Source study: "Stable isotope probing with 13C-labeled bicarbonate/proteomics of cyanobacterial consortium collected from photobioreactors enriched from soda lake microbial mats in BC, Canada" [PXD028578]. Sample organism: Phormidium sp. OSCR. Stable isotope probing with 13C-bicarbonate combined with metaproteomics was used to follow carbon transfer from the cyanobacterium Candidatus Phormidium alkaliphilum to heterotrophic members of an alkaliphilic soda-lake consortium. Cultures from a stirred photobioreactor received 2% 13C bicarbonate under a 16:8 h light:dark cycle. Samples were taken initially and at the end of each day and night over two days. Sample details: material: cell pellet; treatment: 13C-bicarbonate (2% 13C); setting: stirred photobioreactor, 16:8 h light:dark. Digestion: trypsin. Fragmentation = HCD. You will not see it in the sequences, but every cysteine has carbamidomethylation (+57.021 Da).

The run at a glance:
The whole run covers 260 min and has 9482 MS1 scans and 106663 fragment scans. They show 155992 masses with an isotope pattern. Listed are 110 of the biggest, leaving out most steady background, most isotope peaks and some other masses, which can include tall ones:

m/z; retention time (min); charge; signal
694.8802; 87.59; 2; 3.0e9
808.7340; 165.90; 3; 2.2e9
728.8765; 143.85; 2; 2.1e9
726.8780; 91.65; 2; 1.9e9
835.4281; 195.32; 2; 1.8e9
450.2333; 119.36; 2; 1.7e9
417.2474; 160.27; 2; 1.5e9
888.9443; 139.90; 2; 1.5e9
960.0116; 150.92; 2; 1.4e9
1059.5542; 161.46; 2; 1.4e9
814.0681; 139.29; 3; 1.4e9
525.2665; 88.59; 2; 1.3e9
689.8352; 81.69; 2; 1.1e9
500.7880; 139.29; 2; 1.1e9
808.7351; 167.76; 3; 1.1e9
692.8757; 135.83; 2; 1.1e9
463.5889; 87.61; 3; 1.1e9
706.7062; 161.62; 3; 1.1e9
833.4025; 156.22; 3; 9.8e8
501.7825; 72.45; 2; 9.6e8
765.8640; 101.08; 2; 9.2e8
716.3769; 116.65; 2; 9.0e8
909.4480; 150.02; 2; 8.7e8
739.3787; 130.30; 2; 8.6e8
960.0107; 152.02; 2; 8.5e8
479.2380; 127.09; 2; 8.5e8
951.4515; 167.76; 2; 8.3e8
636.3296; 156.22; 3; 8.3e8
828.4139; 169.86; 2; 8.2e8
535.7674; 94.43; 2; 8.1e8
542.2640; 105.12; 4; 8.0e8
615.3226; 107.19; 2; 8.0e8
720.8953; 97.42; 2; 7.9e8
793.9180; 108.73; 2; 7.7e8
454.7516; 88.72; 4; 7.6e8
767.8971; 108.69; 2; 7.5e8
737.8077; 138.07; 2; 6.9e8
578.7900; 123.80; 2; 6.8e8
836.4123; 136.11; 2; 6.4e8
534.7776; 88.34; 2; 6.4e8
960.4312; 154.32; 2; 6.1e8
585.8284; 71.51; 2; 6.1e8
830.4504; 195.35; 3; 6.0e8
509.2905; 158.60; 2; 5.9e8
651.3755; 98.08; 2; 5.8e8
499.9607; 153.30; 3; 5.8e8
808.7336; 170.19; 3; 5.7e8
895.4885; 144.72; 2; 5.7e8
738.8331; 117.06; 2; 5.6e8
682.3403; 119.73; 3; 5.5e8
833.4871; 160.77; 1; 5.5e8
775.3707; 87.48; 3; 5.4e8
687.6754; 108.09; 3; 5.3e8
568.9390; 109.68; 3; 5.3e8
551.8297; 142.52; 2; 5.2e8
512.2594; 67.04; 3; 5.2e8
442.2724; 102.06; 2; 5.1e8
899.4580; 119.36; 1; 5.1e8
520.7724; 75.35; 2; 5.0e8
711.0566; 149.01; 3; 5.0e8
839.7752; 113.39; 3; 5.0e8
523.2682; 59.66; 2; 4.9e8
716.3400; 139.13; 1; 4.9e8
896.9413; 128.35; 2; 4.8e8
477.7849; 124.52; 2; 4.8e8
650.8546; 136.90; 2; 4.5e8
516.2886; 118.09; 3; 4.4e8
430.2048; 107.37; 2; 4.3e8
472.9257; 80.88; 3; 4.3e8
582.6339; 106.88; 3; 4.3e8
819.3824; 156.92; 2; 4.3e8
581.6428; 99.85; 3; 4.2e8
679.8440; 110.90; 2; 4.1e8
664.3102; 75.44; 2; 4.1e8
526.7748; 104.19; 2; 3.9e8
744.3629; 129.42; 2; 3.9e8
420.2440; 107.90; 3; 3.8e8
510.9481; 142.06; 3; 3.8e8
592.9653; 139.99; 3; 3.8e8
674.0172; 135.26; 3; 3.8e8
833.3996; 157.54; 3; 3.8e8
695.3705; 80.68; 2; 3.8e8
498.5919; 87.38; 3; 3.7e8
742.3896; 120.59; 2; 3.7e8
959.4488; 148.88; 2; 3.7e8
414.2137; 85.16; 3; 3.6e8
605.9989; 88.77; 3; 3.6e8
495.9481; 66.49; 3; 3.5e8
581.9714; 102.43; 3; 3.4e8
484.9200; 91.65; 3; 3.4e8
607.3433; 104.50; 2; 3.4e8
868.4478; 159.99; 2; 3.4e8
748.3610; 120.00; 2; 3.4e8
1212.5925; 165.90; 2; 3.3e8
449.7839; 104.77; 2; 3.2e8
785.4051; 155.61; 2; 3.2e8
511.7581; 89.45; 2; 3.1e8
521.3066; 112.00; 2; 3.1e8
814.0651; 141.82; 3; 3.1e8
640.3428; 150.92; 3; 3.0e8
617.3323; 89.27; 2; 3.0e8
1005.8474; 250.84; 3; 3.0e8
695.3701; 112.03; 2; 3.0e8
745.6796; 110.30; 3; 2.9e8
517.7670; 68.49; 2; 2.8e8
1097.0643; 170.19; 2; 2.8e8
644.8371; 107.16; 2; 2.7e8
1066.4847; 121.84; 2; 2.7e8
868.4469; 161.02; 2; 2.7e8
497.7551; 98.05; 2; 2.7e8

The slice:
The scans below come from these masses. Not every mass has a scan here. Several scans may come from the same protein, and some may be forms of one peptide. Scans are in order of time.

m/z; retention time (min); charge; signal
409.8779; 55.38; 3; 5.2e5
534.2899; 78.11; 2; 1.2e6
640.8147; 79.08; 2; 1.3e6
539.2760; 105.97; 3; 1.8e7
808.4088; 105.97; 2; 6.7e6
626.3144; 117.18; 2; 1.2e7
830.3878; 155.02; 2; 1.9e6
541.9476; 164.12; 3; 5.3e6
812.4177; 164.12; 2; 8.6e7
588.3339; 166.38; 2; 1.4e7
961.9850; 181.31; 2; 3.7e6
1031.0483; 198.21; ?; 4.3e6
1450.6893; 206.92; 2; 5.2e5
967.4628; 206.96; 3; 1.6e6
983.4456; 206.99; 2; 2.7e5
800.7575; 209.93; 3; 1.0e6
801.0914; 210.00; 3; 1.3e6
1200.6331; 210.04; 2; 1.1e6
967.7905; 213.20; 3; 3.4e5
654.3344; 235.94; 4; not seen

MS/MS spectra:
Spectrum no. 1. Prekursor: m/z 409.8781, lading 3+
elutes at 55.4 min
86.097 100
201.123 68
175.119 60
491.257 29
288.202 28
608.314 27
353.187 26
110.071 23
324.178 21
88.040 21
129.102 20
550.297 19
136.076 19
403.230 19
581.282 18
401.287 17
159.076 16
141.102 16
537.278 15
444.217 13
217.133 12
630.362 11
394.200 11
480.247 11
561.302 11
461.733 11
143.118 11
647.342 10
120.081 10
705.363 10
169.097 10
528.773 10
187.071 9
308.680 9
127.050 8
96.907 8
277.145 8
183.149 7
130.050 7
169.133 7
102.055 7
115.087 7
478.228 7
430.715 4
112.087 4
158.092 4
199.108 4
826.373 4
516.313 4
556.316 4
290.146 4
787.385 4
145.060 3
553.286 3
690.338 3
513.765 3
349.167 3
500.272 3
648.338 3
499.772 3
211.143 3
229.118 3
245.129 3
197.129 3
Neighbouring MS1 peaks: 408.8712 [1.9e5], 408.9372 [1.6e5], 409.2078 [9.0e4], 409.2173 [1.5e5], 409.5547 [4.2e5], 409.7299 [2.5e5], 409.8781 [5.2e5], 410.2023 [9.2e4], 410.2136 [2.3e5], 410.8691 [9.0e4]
Fragment assignments: 175.12 = y1 +R, 290.15 = y2 +D, 403.23 = y3 +L, 550.30 = y4 +F, 324.18 = y5++ +P, 187.07 = b2 +DA, 444.22 = b4 +TR, 581.28 = b5 +H, 158.09 = y1-NH3, 88.04 = a1, 159.08 = a2, 553.29 = a5, 201.12 = internal-LD-CO, 217.13 = internal-PF-CO, 229.12 = internal-LD, 245.13 = internal-PF, 86.10 = imm L/I, 110.07 = imm H, 112.09 = imm R-NH3, 120.08 = imm F
Proposed sequence: DATRHPFLDR (prob. 99%)

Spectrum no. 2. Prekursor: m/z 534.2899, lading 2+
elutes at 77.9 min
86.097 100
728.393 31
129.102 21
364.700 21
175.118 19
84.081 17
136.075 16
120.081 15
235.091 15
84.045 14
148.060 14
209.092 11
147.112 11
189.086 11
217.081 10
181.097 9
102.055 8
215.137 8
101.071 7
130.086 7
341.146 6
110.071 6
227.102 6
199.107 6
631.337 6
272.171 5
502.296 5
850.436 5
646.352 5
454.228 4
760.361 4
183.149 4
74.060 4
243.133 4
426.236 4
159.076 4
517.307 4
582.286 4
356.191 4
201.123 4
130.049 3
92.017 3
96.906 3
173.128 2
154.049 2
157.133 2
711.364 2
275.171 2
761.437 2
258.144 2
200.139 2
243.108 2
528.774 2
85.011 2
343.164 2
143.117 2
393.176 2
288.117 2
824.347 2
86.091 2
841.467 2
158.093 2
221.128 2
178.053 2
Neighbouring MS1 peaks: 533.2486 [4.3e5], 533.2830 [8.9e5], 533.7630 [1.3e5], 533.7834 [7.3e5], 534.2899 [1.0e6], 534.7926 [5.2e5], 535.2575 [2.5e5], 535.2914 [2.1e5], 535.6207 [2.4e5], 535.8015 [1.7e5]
Fragment assignments: 147.11 = y1 +K, 275.17 = y2 +Q, 502.30 = y4 +NL, 631.34 = y5 +E, 728.39 = y6 +P, 364.70 = y6++, 841.47 = y7 +L, 227.10 = b2 +EP, 129.10 = y1-H2O, 130.09 = y1-NH3, 258.14 = y2-NH3, 711.36 = y6-NH3, 356.19 = y6-NH3++, 209.09 = b2-H2O, 102.06 = a1, 199.11 = a2, 341.15 = internal-PEN, 454.23 = internal-LPEN, 582.29 = internal-PENLQ, 84.05 = imm E-H2O, 84.08 = imm K-NH3, 86.10 = imm L/I, 101.07 = imm Q
Proposed sequence: EPLPENLQK (prob. 95%)

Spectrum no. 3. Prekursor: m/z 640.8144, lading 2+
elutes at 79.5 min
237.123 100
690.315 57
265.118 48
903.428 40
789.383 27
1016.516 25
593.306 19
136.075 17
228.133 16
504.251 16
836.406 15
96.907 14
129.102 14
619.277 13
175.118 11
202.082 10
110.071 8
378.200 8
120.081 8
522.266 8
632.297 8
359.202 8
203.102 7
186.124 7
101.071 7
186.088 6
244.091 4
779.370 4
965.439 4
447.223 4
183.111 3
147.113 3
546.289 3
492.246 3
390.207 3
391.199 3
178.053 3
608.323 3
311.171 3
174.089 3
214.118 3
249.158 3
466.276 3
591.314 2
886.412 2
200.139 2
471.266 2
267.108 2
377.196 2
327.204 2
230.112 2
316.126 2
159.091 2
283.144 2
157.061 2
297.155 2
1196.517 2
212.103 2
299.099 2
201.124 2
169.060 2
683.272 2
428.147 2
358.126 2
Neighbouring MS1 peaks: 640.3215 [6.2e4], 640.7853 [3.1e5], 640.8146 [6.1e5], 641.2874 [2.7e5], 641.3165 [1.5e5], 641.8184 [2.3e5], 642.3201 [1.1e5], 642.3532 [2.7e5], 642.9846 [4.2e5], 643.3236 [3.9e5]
Fragment assignments: 175.12 = y1 +R, 390.21 = y4 +SGA, 504.25 = y5 +N, 619.28 = y6 +D, 690.32 = y7 +A, 789.38 = y8 +V, 903.43 = y9 +N, 1016.52 = y10 +L, 265.12 = b2 +TY, 378.20 = b3 +L, 492.25 = b4 +N, 591.31 = b5 +V, 886.41 = y9-NH3, 237.12 = a2, 632.30 = p-NH3++, 174.09 = internal-NS-CO, 186.12 = internal-NV-CO, 200.14 = internal-LN-CO, 202.08 = internal-NS, 214.12 = internal-NV, 228.13 = internal-LN, 327.20 = internal-LNV, 391.20 = internal-YLN, 136.08 = imm Y
Proposed sequence: TYLNVADNSGAR (prob. 99%)

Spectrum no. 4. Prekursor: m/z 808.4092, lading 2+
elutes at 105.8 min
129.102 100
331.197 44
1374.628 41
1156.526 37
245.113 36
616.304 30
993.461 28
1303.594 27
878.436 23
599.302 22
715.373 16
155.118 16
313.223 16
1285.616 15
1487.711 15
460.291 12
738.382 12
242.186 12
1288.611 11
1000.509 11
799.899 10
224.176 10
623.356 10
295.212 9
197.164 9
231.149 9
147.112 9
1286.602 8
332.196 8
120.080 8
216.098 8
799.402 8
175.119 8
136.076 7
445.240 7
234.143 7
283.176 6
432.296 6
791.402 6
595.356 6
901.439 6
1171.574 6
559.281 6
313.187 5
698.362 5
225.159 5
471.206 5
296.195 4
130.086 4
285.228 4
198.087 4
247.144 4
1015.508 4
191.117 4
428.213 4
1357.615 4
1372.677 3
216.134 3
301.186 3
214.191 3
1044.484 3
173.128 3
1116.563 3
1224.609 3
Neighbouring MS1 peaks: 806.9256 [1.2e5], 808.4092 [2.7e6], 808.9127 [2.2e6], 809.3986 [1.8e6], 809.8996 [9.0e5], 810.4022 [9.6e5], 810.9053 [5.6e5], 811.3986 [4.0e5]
Fragment assignments: 147.11 = y1 +K, 234.14 = y2 +S, 331.20 = y3 +P, 445.24 = y4 +N, 559.28 = y5 +N, 616.30 = y6 +G, 715.37 = y7 +V, 878.44 = y8 +Y, 993.46 = y9 +D, 1156.53 = y10 +Y, 1303.59 = y11 +F, 1374.63 = y12 +A, 1487.71 = y13 +L, 242.19 = b2 +KL, 313.22 = b3 +A, 460.29 = b4 +F, 623.36 = b5 +Y, 738.38 = b6 +D, 901.44 = b7 +Y, 1000.51 = b8 +V, 1171.57 = b10 +GN, 1285.62 = b11 +N, 129.10 = y1-H2O, 130.09 = y1-NH3, 216.13 = y2-H2O, 313.19 = y3-H2O, 428.21 = y4-NH3, 1357.62 = y12-NH3, 224.18 = b2-H2O, 225.16 = b2-NH3, 295.21 = b3-H2O, 296.20 = b3-NH3, 214.19 = a2, 285.23 = a3, 432.30 = a4, 595.36 = a5, 799.40 = p-H2O++, 799.90 = p-NH3++, 332.20 = internal-LAF, 120.08 = imm F, 136.08 = imm Y
Proposed sequence: KLAFYDYVGNNPSK (prob. 99%)

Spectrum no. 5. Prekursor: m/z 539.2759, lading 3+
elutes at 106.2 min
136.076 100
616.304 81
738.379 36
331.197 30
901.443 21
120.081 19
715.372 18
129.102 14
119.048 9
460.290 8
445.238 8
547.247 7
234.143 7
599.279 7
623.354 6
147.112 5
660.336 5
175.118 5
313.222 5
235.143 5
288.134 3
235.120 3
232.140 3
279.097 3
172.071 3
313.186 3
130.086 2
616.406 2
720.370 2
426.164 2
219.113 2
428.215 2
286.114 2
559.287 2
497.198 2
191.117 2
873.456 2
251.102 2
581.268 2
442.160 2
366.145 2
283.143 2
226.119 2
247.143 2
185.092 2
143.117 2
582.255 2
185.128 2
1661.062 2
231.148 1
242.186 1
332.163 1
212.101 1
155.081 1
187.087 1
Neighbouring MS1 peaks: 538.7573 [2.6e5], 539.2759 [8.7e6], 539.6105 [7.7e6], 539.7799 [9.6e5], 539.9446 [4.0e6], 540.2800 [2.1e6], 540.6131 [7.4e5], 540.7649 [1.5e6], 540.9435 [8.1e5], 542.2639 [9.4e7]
The same neutral mass as scan 4, at another charge and at about the same time. The peaks in common include scan 4's b7, y1, y2, y3, y4, y5, y6 and y7.
Fragment assignments: 147.11 = y1 +K, 234.14 = y2 +S, 331.20 = y3 +P, 445.24 = y4 +N, 559.29 = y5 +N, 616.30 = y6 +G, 715.37 = y7 +V, 242.19 = b2 +KL, 313.22 = b3 +A, 460.29 = b4 +F, 623.35 = b5 +Y, 738.38 = b6 +D, 901.44 = b7 +Y, 129.10 = y1-H2O, 130.09 = y1-NH3, 313.19 = y3-H2O, 428.22 = y4-NH3, 599.28 = y6-NH3, 720.37 = b6-H2O, 172.07 = internal-GN, 185.09 = internal-PS, 185.13 = internal-LA, 191.12 = internal-AF-CO, 212.10 = internal-NP, 219.11 = internal-AF, 251.10 = internal-YD-CO, 279.10 = internal-YD, 286.11 = internal-GNN, 426.16 = internal-FYD, 442.16 = internal-YDY, 497.20 = internal-AFYD, 120.08 = imm F, 136.08 = imm Y
Proposed sequence: KLAFYDYVGNNPSK (prob. 99%)

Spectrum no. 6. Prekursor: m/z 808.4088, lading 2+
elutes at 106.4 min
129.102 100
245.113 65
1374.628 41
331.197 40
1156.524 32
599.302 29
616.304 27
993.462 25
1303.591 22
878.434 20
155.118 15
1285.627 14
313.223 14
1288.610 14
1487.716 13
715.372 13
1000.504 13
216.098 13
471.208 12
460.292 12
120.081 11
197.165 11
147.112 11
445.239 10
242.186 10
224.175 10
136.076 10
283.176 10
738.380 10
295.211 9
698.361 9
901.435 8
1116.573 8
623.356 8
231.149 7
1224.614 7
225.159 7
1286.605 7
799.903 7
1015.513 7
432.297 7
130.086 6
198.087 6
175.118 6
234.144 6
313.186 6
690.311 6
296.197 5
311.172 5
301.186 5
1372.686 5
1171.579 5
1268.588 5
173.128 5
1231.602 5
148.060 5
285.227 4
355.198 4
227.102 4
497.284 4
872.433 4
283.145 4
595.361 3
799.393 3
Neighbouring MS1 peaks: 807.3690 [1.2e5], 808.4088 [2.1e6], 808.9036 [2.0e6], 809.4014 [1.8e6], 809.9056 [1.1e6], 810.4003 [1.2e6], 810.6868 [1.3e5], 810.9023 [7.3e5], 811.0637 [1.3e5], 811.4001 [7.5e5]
The same precursor as scan 4. Recurring here: scan 4's y6, y7, y8, y9, y10, y11, y12 and y13.
Fragment assignments: 147.11 = y1 +K, 234.14 = y2 +S, 331.20 = y3 +P, 445.24 = y4 +N, 616.30 = y6 +GN, 715.37 = y7 +V, 878.43 = y8 +Y, 993.46 = y9 +D, 1156.52 = y10 +Y, 1303.59 = y11 +F, 1374.63 = y12 +A, 1487.72 = y13 +L, 242.19 = b2 +KL, 313.22 = b3 +A, 460.29 = b4 +F, 623.36 = b5 +Y, 738.38 = b6 +D, 901.44 = b7 +Y, 1000.50 = b8 +V, 1171.58 = b10 +GN, 1285.63 = b11 +N, 129.10 = y1-H2O, 130.09 = y1-NH3, 313.19 = y3-H2O, 224.18 = b2-H2O, 225.16 = b2-NH3, 295.21 = b3-H2O, 296.20 = b3-NH3, 1268.59 = b11-NH3, 285.23 = a3, 432.30 = a4, 595.36 = a5, 120.08 = imm F, 136.08 = imm Y
Proposed sequence: KLAFYDYVGNNPSK (prob. 99%)

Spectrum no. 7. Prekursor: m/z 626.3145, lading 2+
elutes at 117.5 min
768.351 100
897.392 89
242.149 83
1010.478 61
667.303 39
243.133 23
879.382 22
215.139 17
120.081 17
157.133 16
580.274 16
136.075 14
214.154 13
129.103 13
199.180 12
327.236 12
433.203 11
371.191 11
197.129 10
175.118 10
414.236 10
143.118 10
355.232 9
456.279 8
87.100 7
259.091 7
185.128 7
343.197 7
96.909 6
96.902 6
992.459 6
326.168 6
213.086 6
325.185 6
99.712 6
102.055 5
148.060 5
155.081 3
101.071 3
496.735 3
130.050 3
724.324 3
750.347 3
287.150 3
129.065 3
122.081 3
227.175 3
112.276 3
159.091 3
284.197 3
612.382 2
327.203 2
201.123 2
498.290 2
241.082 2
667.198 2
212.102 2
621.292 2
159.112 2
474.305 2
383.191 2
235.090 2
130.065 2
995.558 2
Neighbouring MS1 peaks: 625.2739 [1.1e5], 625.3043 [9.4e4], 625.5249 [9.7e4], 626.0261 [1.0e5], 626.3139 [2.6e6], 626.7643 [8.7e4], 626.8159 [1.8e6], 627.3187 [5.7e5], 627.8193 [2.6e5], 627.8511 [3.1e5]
Fragment assignments: 148.06 = y1 +E, 433.20 = y3 +RE, 580.27 = y4 +F, 667.30 = y5 +S, 768.35 = y6 +T, 897.39 = y7 +E, 1010.48 = y8 +L, 129.07 = b2 +AG, 242.15 = b3 +I, 355.23 = b4 +L, 130.05 = y1-H2O, 259.09 = y2-H2O, 750.35 = y6-H2O, 879.38 = y7-H2O, 992.46 = y8-H2O, 496.74 = y8-H2O++, 101.07 = a2, 214.15 = a3, 327.24 = a4, 199.18 = internal-IL-CO, 215.14 = internal-LE-CO, 227.18 = internal-IL, 243.13 = internal-LE, 284.20 = internal-GIL, 102.06 = imm E, 120.08 = imm F
Proposed sequence: AGILETSFREE (prob. 99%)

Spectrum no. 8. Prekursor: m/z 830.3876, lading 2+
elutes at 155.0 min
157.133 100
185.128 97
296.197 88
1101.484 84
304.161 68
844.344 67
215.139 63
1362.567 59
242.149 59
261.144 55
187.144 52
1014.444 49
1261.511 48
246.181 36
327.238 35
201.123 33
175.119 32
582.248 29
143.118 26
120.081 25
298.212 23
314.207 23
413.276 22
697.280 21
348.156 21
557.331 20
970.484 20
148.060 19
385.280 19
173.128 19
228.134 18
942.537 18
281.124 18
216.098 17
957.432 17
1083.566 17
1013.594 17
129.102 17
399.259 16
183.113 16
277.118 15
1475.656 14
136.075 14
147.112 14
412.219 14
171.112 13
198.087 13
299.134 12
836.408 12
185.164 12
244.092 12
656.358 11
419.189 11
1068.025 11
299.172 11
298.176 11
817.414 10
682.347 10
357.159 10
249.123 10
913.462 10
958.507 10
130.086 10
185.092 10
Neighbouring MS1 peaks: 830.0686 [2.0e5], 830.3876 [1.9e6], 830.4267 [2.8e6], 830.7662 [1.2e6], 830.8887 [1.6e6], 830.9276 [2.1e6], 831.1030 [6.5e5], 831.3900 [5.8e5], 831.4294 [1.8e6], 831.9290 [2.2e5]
Fragment assignments: 175.12 = y1 +R, 304.16 = y2 +E, 419.19 = y3 +D, 582.25 = y4 +Y, 697.28 = y5 +D, 844.34 = y6 +F, 957.43 = y7 +I, 1014.44 = y8 +G, 1101.48 = y9 +S, 1261.51 = y10 +C, 1362.57 = y11 +T, 1475.66 = y12 +L, 185.13 = b2 +AI, 298.21 = b3 +L, 399.26 = b4 +T, 157.13 = a2, 143.12 = internal-GI-CO, 171.11 = internal-GI, 187.14 = internal-LT-CO, 215.14 = internal-LT, 120.08 = imm F, 136.08 = imm Y
Proposed sequence: AILTCSGIFDYDER (prob. 99%)

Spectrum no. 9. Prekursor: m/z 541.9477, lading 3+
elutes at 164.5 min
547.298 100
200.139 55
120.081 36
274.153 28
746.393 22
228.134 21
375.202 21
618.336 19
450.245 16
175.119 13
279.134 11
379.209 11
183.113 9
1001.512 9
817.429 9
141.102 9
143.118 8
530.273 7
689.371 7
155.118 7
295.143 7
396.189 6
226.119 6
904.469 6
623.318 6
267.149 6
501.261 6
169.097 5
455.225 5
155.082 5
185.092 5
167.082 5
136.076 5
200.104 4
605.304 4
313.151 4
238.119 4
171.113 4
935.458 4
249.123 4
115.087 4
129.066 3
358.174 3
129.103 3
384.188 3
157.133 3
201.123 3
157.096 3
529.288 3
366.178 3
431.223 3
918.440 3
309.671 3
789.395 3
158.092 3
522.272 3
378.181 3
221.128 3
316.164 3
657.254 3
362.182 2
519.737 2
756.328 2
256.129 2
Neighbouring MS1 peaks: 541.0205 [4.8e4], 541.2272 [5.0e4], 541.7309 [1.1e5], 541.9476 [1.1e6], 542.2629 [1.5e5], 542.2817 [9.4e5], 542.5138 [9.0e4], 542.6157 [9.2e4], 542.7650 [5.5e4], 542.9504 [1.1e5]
Fragment assignments: 175.12 = y1 +R, 379.21 = y3 +GF, 450.25 = y4 +A, 547.30 = y5 +P, 274.15 = y5++, 618.34 = y6 +A, 309.67 = y6++, 689.37 = y7 +A, 746.39 = y8 +G, 817.43 = y9 +A, 904.47 = y10 +S, 1001.51 = y11 +P, 501.26 = y11++, 228.13 = b2 +NL, 375.20 = b3 +F, 522.27 = b4 +F, 623.32 = b5 +T, 935.46 = b9, 158.09 = y1-NH3, 362.18 = y3-NH3, 530.27 = y5-NH3, 358.17 = b3-NH3, 605.30 = b5-H2O, 789.40 = b7-H2O, 918.44 = b9-NH3, 200.14 = a2, 129.07 = internal-AG, 141.10 = internal-AP-CO, 157.10 = internal-PS-CO, 167.08 = internal-PS-H2O, 169.10 = internal-AP, 185.09 = internal-PS, 200.10 = internal-AGA, 221.13 = internal-FT-CO, 226.12 = internal-PAG, 238.12 = internal-PSA-H2O, 249.12 = internal-FT, 256.13 = internal-PSA, 267.15 = internal-FF-CO, 295.14 = internal-FF, 313.15 = internal-PSAG, 378.18 = internal-FFT-H2O, 384.19 = internal-PSAGA, 396.19 = internal-FFT, 455.23 = internal-PSAGAA, 120.08 = imm F
Proposed sequence: NLFFTPSAGAAPAGFR (prob. 99%)

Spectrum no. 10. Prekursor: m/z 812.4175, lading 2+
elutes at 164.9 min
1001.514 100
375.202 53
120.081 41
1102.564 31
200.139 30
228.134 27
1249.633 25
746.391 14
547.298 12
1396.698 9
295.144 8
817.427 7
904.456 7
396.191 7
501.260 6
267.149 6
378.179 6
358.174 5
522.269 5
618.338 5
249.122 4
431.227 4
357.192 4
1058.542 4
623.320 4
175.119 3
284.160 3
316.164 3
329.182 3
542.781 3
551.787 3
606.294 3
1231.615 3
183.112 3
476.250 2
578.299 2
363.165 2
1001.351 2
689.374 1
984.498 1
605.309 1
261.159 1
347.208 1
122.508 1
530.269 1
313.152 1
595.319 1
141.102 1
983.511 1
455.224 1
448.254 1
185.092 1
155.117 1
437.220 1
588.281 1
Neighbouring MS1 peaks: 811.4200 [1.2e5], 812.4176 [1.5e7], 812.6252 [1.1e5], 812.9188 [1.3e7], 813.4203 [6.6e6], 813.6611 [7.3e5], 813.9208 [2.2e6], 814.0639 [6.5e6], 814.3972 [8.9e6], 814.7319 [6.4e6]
Same neutral mass as scan 9, at another charge and at about the same time. Shared peaks include that scan's y5, y6, y7, y8, y9, y10, y11 and y11++.
Fragment assignments: 175.12 = y1 +R, 547.30 = y5, 618.34 = y6 +A, 689.37 = y7 +A, 746.39 = y8 +G, 817.43 = y9 +A, 904.46 = y10 +S, 1001.51 = y11 +P, 501.26 = y11++, 1102.56 = y12 +T, 551.79 = y12++, 1249.63 = y13 +F, 1396.70 = y14 +F, 228.13 = b2 +NL, 375.20 = b3 +F, 522.27 = b4 +F, 623.32 = b5 +T, 530.27 = y5-NH3, 983.51 = y11-H2O, 984.50 = y11-NH3, 542.78 = y12-H2O++, 1231.62 = y13-H2O, 357.19 = b3-H2O, 358.17 = b3-NH3, 605.31 = b5-H2O, 606.29 = b5-NH3, 200.14 = a2, 347.21 = a3, 595.32 = a5, 185.09 = internal-PS, 249.12 = internal-FT, 261.16 = internal-LF, 267.15 = internal-FF-CO, 295.14 = internal-FF, 313.15 = internal-PSAG, 378.18 = internal-FFT-H2O, 396.19 = internal-FFT, 455.22 = internal-PSAGAA, 120.08 = imm F
Proposed sequence: NLFFTPSAGAAPAGFR (prob. 99%)

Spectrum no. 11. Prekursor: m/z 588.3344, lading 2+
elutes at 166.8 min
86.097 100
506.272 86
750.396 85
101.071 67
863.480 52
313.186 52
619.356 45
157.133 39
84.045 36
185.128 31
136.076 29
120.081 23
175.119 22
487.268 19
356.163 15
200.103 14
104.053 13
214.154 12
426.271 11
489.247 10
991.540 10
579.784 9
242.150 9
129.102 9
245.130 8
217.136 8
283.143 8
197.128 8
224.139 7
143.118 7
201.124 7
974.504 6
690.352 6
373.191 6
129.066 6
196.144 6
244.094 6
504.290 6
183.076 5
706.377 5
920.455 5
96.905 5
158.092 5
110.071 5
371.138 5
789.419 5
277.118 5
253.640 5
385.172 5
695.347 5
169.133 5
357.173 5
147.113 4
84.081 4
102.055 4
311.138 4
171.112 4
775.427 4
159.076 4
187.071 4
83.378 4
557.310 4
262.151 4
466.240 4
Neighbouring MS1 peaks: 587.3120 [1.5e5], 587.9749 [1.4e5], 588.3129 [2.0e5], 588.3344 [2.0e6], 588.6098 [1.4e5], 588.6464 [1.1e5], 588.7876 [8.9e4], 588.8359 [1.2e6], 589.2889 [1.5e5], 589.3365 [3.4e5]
Fragment assignments: 175.12 = y1 +R, 262.15 = y2 +S, 506.27 = y4 +PF, 619.36 = y5 +L, 750.40 = y6 +M, 863.48 = y7 +L, 991.54 = y8 +Q, 185.13 = b2 +LA, 313.19 = b3 +Q, 426.27 = b4 +L, 557.31 = b5 +M, 158.09 = y1-NH3, 489.25 = y4-NH3, 974.50 = y8-NH3, 487.27 = y8-H2O++, 157.13 = a2, 200.10 = internal-AQ, 214.15 = internal-QL-CO, 217.14 = internal-LM-CO, 242.15 = internal-QL, 245.13 = internal-LM, 373.19 = internal-QLM, 84.05 = imm Q-NH3, 86.10 = imm L/I, 101.07 = imm Q, 104.05 = imm M, 120.08 = imm F
Proposed sequence: LAQLMLPFSR (prob. 99%)

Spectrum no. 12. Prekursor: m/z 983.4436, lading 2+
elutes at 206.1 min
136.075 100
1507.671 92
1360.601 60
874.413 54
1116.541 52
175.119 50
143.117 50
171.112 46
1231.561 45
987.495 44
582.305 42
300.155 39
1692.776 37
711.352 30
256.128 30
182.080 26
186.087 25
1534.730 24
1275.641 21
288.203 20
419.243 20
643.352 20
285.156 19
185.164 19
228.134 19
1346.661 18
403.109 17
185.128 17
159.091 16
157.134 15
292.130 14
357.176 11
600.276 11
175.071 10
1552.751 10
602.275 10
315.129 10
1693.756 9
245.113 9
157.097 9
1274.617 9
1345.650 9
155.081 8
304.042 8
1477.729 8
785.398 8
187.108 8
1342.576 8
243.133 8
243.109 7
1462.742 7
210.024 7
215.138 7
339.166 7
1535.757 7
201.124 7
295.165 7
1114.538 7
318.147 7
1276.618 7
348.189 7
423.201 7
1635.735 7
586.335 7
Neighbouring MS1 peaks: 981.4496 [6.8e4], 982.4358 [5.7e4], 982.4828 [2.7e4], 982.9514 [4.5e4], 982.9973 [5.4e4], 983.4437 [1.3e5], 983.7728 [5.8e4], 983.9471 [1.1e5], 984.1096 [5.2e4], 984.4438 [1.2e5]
Fragment assignments: no ion series assigned
Proposed sequence: none found

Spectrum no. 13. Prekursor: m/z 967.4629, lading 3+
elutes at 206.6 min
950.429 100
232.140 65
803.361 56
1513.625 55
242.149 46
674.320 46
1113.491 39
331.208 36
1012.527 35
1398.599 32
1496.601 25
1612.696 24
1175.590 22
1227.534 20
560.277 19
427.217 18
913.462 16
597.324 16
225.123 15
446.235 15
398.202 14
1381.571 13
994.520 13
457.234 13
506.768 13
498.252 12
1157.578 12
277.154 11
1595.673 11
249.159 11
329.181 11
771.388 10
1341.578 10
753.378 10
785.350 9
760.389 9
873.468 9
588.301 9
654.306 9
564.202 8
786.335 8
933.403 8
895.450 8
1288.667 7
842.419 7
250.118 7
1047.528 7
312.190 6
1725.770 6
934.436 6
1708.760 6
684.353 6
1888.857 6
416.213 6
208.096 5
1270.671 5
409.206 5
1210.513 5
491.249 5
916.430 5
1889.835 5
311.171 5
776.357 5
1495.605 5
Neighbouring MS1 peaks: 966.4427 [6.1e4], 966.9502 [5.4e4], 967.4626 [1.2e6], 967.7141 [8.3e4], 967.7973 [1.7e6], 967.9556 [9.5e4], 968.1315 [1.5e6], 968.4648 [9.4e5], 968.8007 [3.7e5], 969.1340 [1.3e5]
Fragment assignments: 232.14 = y2 +GR, 331.21 = y3 +V, 446.24 = y4 +D, 560.28 = y5 +N, 674.32 = y6 +N, 803.36 = y7 +E, 950.43 = y8 +F, 1113.49 = y9 +Y, 1227.53 = y10 +N, 1341.58 = y11 +N, 1398.60 = y12 +G, 1513.63 = y13 +D, 1612.70 = y14 +V, 1725.77 = y15 +L, 242.15 = b2 +LQ, 329.18 = b3 +S, 416.21 = b4 +S, 842.42 = b8, 913.46 = b9 +A, 1012.53 = b10 +V, 1175.59 = b11 +Y, 1288.67 = b12 +L, 785.35 = y7-H2O, 786.34 = y7-NH3, 933.40 = y8-NH3, 1210.51 = y10-NH3, 1381.57 = y12-NH3, 1495.61 = y13-H2O, 1496.60 = y13-NH3, 1595.67 = y14-NH3, 1708.76 = y15-NH3, 225.12 = b2-NH3, 311.17 = b3-H2O, 398.20 = b4-H2O, 895.45 = b9-H2O, 994.52 = b10-H2O, 1157.58 = b11-H2O, 1270.67 = b12-H2O, 249.16 = internal-YL-CO, 277.15 = internal-YL, 312.19 = internal-PLT, 427.22 = internal-PLTD, 491.25 = internal-YLVD, 498.25 = internal-PLTDA, 597.32 = internal-PLTDAV
Proposed sequence: LQSSPLTDAVYLVDGNNYFENNDVGR (prob. 99%)

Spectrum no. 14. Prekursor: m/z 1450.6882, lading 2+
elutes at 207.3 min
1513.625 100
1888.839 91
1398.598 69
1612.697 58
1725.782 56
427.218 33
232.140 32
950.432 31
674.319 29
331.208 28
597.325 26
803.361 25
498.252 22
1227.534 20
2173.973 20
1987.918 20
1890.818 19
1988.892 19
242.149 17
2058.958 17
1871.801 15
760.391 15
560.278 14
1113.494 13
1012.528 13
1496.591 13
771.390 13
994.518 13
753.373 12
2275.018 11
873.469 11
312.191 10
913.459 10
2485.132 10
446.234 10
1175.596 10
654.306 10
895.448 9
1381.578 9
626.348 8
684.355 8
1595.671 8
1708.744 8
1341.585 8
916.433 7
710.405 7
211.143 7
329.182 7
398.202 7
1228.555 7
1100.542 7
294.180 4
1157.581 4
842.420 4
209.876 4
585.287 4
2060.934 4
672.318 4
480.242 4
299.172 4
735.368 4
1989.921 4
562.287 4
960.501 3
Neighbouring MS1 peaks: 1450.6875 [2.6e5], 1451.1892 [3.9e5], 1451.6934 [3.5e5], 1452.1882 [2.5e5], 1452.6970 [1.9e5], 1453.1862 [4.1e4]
The same neutral mass as scan 13, at another charge. Recurring here: that scan's y8, y9, y10, y11, y12, y13, y14 and y15.
Fragment assignments: 232.14 = y2 +GR, 331.21 = y3 +V, 446.23 = y4 +D, 560.28 = y5 +N, 674.32 = y6 +N, 803.36 = y7 +E, 950.43 = y8 +F, 1113.49 = y9 +Y, 1227.53 = y10 +N, 1341.59 = y11 +N, 1398.60 = y12 +G, 1513.63 = y13 +D, 1612.70 = y14 +V, 1725.78 = y15 +L, 1888.84 = y16 +Y, 1987.92 = y17 +V, 2058.96 = y18 +A, 2173.97 = y19 +D, 2275.02 = y20 +T, 242.15 = b2 +LQ, 329.18 = b3 +S, 626.35 = b6 +SPL, 842.42 = b8 +TD, 913.46 = b9 +A, 1012.53 = b10 +V, 1175.60 = b11 +Y, 1381.58 = y12-NH3, 1496.59 = y13-NH3, 1595.67 = y14-NH3, 1708.74 = y15-NH3, 1871.80 = y16-NH3, 398.20 = b4-H2O, 895.45 = b9-H2O, 994.52 = b10-H2O, 1157.58 = b11-H2O, 211.14 = internal-PL, 294.18 = internal-PLT-H2O, 312.19 = internal-PLT, 427.22 = internal-PLTD, 498.25 = internal-PLTDA, 597.33 = internal-PLTDAV
Proposed sequence: LQSSPLTDAVYLVDGNNYFENNDVGR (prob. 99%)

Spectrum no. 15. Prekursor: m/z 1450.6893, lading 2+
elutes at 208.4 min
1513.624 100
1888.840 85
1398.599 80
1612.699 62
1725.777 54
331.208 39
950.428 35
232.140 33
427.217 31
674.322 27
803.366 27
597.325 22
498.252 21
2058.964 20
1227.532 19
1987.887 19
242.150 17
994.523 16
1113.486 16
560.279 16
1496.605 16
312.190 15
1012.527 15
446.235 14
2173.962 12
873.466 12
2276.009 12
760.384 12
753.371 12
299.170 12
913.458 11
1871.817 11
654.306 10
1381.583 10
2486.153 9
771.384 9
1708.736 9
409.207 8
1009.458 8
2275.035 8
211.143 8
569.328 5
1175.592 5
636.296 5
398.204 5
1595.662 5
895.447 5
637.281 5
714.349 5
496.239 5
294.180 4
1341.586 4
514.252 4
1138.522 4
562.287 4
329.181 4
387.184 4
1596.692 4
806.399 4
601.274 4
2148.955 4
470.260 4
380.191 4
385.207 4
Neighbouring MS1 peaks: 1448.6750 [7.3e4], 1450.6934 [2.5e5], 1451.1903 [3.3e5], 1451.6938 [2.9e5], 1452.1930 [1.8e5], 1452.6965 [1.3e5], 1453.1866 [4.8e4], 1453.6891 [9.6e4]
Same precursor as scan 14. Recurring here: that scan's y13, y14, y15, y16, y17, y18, y19 and y20.
Fragment assignments: 232.14 = y2 +GR, 331.21 = y3 +V, 446.24 = y4 +D, 560.28 = y5 +N, 674.32 = y6 +N, 803.37 = y7 +E, 950.43 = y8 +F, 1113.49 = y9 +Y, 1227.53 = y10 +N, 1341.59 = y11 +N, 1398.60 = y12 +G, 1513.62 = y13 +D, 1612.70 = y14 +V, 1725.78 = y15 +L, 1888.84 = y16 +Y, 1987.89 = y17 +V, 2058.96 = y18 +A, 2173.96 = y19 +D, 2275.04 = y20 +T, 242.15 = b2 +LQ, 329.18 = b3 +S, 913.46 = b9, 1012.53 = b10 +V, 1175.59 = b11 +Y, 1381.58 = y12-NH3, 1496.61 = y13-NH3, 1595.66 = y14-NH3, 1708.74 = y15-NH3, 1871.82 = y16-NH3, 398.20 = b4-H2O, 496.24 = b5-NH3, 895.45 = b9-H2O, 994.52 = b10-H2O, 211.14 = internal-PL, 294.18 = internal-PLT-H2O, 312.19 = internal-PLT, 385.21 = internal-SSPL, 387.18 = internal-TDAV, 427.22 = internal-PLTD, 498.25 = internal-PLTDA, 597.33 = internal-PLTDAV
Proposed sequence: LQSSPLTDAVYLVDGNNYFENNDVGR (prob. 99%)

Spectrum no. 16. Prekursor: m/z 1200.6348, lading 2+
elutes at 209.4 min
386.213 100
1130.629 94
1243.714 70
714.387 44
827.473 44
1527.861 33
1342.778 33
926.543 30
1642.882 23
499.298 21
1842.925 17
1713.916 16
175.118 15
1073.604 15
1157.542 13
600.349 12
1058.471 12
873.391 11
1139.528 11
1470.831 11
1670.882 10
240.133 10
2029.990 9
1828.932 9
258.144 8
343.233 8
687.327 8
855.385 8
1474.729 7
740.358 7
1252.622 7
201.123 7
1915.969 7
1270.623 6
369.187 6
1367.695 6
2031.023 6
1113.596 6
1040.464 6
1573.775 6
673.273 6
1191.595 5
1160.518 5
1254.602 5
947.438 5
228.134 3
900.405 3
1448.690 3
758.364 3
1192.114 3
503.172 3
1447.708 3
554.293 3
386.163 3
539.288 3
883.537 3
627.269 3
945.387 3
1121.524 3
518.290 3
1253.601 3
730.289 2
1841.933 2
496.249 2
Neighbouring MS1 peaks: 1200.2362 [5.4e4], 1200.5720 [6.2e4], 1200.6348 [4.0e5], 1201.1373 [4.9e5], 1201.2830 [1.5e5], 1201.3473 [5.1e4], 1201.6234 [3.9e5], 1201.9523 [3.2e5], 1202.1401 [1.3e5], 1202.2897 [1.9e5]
Fragment assignments: 175.12 = y1 +R, 386.21 = y3 +PN, 499.30 = y4 +L, 1470.83 = y13, 1527.86 = y14 +G, 1642.88 = y15 +D, 1713.92 = y16 +A, 1828.93 = y17 +D, 1915.97 = y18 +S, 201.12 = b2 +LS, 258.14 = b3 +G, 687.33 = b8, 758.36 = b9 +A, 873.39 = b10 +D, 1113.60 = b23++, 369.19 = y3-NH3, 240.13 = b3-H2O, 554.29 = b7-H2O, 740.36 = b9-H2O, 855.39 = b10-H2O, 1192.11 = p-NH3++, 228.13 = internal-GLG
Proposed sequence: LSGLGGSDADGRVVGFVINSLPNR (prob. 90%)

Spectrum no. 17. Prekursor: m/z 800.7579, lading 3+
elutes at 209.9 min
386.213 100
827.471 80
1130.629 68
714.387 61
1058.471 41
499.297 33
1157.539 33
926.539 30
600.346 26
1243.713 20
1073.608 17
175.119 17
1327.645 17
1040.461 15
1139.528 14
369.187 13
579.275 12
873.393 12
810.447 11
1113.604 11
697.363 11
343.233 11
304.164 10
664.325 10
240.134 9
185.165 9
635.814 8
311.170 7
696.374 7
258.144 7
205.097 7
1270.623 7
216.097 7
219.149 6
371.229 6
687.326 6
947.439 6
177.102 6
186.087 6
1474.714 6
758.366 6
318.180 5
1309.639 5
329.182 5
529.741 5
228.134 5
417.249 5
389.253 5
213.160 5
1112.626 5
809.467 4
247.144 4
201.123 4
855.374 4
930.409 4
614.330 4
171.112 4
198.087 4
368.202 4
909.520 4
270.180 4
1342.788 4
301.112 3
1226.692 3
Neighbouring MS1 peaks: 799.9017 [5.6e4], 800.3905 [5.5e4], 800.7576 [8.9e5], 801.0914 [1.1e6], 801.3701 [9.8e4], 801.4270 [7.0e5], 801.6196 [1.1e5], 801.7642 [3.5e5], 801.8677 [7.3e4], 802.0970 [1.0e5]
The same neutral mass as scan 16, in a different charge state and at about the same time. Shared peaks include scan 16's b2, b3, b8, b9, b10, y1, y3 and y4.
Fragment assignments: 175.12 = y1 +R, 386.21 = y3 +PN, 499.30 = y4 +L, 201.12 = b2 +LS, 258.14 = b3 +G, 371.23 = b4 +L, 687.33 = b8, 758.37 = b9 +A, 873.39 = b10 +D, 930.41 = b11 +G, 368.20 = y3-H2O, 369.19 = y3-NH3, 240.13 = b3-H2O, 855.37 = b10-H2O, 343.23 = a4, 228.13 = internal-GLG, 304.16 = internal-VGF, 417.25 = internal-GFVI
Proposed sequence: LSGLGGSDADGRVVGFVINSLPNR (prob. 90%)

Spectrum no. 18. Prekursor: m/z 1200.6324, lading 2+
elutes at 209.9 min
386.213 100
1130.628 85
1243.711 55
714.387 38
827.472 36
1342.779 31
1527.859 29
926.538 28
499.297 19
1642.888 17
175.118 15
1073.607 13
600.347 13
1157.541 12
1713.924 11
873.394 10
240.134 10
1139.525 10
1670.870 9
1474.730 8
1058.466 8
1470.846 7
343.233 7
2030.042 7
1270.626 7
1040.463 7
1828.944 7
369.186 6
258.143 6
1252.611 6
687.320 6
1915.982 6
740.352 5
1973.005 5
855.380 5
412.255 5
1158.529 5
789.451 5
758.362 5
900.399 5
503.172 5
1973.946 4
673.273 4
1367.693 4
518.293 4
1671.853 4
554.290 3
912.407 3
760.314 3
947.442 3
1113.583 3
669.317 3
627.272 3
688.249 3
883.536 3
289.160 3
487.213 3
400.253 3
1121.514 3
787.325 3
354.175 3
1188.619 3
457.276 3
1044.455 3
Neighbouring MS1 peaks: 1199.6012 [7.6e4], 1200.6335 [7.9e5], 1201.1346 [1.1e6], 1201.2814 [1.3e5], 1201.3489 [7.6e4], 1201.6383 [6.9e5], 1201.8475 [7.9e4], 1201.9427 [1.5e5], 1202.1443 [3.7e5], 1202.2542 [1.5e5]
The same neutral mass as scan 17, in a different charge state and at about the same time. Shared peaks include that scan's b3, b8, b9, b10, y1, y3 and y4.
Fragment assignments: 175.12 = y1 +R, 289.16 = y2 +N, 386.21 = y3 +P, 499.30 = y4 +L, 1470.85 = y13, 1527.86 = y14 +G, 1642.89 = y15 +D, 1713.92 = y16 +A, 1828.94 = y17 +D, 1915.98 = y18 +S, 1973.01 = y19 +G, 2030.04 = y20 +G, 258.14 = b3 +LSG, 687.32 = b8, 758.36 = b9 +A, 873.39 = b10 +D, 1113.58 = b23++, 369.19 = y3-NH3, 240.13 = b3-H2O, 554.29 = b7-H2O, 669.32 = b8-H2O, 740.35 = b9-H2O, 855.38 = b10-H2O, 912.41 = b11-H2O
Proposed sequence: LSGLGGSDADGRVVGFVINSLPNR (prob. 99%)

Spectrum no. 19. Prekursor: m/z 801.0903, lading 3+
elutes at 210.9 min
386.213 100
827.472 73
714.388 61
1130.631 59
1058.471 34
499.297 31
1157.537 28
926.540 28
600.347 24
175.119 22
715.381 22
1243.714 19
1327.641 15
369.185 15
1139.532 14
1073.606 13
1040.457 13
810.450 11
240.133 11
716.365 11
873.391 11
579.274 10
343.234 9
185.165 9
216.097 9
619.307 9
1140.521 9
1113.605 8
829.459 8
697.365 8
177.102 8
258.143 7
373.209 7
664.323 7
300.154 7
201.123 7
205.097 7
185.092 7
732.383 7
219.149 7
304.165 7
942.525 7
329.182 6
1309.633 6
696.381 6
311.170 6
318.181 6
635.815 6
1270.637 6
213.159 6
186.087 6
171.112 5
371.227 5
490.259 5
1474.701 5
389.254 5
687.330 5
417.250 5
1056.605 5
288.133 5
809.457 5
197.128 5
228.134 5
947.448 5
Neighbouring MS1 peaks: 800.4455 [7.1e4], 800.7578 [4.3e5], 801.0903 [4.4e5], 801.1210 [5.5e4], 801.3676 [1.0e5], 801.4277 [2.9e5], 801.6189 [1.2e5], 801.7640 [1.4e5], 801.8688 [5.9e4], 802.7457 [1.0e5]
Fragment assignments: 175.12 = y1 +R, 386.21 = y3 +PN, 499.30 = y4 +L, 201.12 = b2 +LS, 258.14 = b3 +G, 371.23 = b4 +L, 687.33 = b8, 873.39 = b10 +AD, 369.19 = y3-NH3, 240.13 = b3-H2O, 343.23 = a4, 228.13 = internal-GLG, 304.17 = internal-VGF, 417.25 = internal-GFVI
Proposed sequence: LSGLGGSDADGRVVGFVINSLPNR selected as M+1 (prob. 65%); or LSGLGGSDADGRVVGFVIN[+0.9840]SLPNR (prob. 20%); or other (prob. 15%)
The 1 Da shift has two readings: isotope or deamidation.

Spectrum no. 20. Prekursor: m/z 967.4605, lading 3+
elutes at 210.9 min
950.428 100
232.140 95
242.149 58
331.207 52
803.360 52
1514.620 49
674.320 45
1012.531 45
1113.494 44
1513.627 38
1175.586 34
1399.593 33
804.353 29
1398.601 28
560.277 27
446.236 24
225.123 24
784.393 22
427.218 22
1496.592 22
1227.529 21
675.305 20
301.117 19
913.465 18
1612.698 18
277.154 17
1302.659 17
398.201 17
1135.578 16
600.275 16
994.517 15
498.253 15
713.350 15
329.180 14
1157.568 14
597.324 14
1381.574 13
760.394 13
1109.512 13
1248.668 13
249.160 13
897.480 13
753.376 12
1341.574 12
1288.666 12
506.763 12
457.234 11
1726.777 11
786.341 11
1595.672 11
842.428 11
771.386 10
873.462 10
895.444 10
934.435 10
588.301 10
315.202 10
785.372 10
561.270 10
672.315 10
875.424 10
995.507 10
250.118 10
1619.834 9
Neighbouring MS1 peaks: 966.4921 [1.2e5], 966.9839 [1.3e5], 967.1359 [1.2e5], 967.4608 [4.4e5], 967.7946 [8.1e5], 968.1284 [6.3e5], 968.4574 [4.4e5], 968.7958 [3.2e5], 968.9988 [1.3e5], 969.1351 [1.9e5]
Same neutral mass as scan 14, at another charge, but 4 min later. The peaks in common include that scan's y7, y8, y9, y10, y11, y12, y13 and y14.
Fragment assignments: 232.14 = y2 +GR, 331.21 = y3 +V, 446.24 = y4 +D, 560.28 = y5 +N, 674.32 = y6 +N, 803.36 = y7 +E, 950.43 = y8 +F, 1113.49 = y9 +Y, 1227.53 = y10 +N, 1341.57 = y11 +N, 1398.60 = y12 +G, 1513.63 = y13 +D, 1612.70 = y14 +V, 242.15 = b2 +LQ, 329.18 = b3 +S, 842.43 = b8, 913.47 = b9 +A, 1012.53 = b10 +V, 1175.59 = b11 +Y, 1288.67 = b12 +L, 786.34 = y7-NH3, 1381.57 = y12-NH3, 1496.59 = y13-NH3, 1595.67 = y14-NH3, 225.12 = b2-NH3, 398.20 = b4-H2O, 895.44 = b9-H2O, 994.52 = b10-H2O, 995.51 = b10-NH3, 1157.57 = b11-H2O, 249.16 = internal-YL-CO, 277.15 = internal-YL, 427.22 = internal-PLTD, 498.25 = internal-PLTDA, 597.32 = internal-PLTDAV, 1399.59 = y12 iso1, 1514.62 = y13 iso1
Proposed sequence: LQSSPLTDAVYLVDGNNYFENNDVGR (prob. 99%)

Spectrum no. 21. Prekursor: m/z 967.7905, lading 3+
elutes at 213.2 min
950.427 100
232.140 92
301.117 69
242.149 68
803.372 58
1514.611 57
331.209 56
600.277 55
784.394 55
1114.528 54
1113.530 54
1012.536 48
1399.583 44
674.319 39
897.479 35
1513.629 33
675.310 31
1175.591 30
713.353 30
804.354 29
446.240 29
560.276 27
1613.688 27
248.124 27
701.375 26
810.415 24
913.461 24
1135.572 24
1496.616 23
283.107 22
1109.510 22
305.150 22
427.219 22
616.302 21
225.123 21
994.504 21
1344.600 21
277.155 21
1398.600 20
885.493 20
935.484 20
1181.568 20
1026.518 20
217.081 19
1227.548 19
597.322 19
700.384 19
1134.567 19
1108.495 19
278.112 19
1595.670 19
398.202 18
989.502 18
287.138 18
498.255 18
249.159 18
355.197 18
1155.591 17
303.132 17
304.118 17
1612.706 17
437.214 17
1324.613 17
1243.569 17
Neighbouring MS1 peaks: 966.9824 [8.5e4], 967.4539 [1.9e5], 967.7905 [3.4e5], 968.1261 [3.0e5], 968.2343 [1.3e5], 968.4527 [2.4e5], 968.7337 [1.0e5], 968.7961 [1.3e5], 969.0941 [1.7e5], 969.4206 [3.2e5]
Against scan 13, the neutral mass is about 0.98 Da heavier. Shared peaks include that scan's y2, y3, y4, y5, y6, y7, y8 and y10. Moved by the same mass: scan 13's y12 to 1399.58, y13 to 1514.61, y14 to 1613.69.
Fragment assignments: 232.14 = y2 +GR, 331.21 = y3 +V, 446.24 = y4 +D, 560.28 = y5 +N, 674.32 = y6 +N, 803.37 = y7 +E, 950.43 = y8 +F, 1227.55 = y10 +NY, 1399.58 = y12 +GN[+0.9840], 1514.61 = y13 +D, 1613.69 = y14 +V, 1243.57 = y22++, 242.15 = b2 +LQ, 913.46 = b9, 1012.54 = b10 +V, 1175.59 = b11 +Y, 1496.62 = y13-H2O, 1595.67 = y14-H2O, 225.12 = b2-NH3, 398.20 = b4-H2O, 994.50 = b10-H2O, 217.08 = internal-TD, 249.16 = internal-YL-CO, 277.16 = internal-YL, 278.11 = internal-NY, 303.13 = internal-QSS, 427.22 = internal-PLTD, 498.26 = internal-PLTDA, 597.32 = internal-PLTDAV
Proposed sequence: LQSSPLTDAVYLVDGN[+0.9840]NYFENNDVGR (prob. 90%); or LQSSPLTDAVYLVDGNN[+0.9840]YFENNDVGR (prob. 5%)
The fragments leave the site open.

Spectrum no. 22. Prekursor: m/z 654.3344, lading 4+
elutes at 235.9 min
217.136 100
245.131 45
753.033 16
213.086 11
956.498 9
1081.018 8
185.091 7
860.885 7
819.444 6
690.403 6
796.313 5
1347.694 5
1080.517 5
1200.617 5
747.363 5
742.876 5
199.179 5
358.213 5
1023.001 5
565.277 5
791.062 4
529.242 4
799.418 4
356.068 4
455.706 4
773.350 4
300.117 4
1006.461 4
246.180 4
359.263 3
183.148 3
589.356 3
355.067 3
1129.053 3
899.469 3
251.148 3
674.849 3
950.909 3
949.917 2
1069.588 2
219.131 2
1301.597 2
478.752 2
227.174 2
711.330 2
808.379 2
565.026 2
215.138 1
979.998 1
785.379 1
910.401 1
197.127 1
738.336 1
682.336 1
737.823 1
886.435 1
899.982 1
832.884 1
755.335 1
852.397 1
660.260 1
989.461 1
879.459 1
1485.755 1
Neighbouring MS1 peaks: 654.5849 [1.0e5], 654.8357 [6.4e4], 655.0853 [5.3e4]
Fragment assignments: 246.18 = y2 +VK, 359.26 = y3 +L, 589.36 = y5 +TE, 690.40 = y6 +T, 819.44 = y7 +E, 956.50 = y8 +H, 478.75 = y8++, 1069.59 = y9 +L, 1200.62 = y10 +M, 1347.69 = y11 +F, 742.88 = y12++ +H, 799.42 = y13++ +L, 899.47 = y15++ +TV, 1023.00 = y17++ +SC, 682.34 = y17+++, 1080.52 = y18++ +D, 1129.05 = y19++ +P, 753.03 = y19+++, 565.03 = y19++++, 245.13 = b2 +MI, 358.21 = b3 +L, 773.35 = b13++, 217.14 = a2, 185.09 = internal-PD-CO, 199.18 = internal-IL-CO, 213.09 = internal-PD, 227.17 = internal-IL, 251.15 = internal-LH, 300.12 = internal-PDS, 660.26 = internal-PDSCTV, 1081.02 = y18++ iso1
Proposed sequence: MILPDSCTVLHFMLHETTELVK (prob. 99%)

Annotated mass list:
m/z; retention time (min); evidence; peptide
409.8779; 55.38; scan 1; DATRHPFLDR
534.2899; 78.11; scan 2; EPLPENLQK
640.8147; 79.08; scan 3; TYLNVADNSGAR
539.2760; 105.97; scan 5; KLAFYDYVGNNPSK
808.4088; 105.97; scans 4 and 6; KLAFYDYVGNNPSK
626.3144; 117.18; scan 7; AGILETSFREE
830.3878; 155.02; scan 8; AILTCSGIFDYDER
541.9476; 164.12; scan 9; NLFFTPSAGAAPAGFR
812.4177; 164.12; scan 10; NLFFTPSAGAAPAGFR
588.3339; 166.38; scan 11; LAQLMLPFSR
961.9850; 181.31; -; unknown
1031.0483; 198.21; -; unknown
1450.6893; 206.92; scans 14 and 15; LQSSPLTDAVYLVDGNNYFENNDVGR
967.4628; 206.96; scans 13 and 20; LQSSPLTDAVYLVDGNNYFENNDVGR
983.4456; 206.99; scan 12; unknown
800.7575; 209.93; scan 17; LSGLGGSDADGRVVGFVINSLPNR
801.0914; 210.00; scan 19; LSGLGGSDADGRVVGFVINSLPNR selected as M+1 (uncertain)
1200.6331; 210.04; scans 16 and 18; LSGLGGSDADGRVVGFVINSLPNR
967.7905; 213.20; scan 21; LQSSPLTDAVYLVDGN[+0.9840]NYFENNDVGR (site uncertain)
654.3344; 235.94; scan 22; MILPDSCTVLHFMLHETTELVK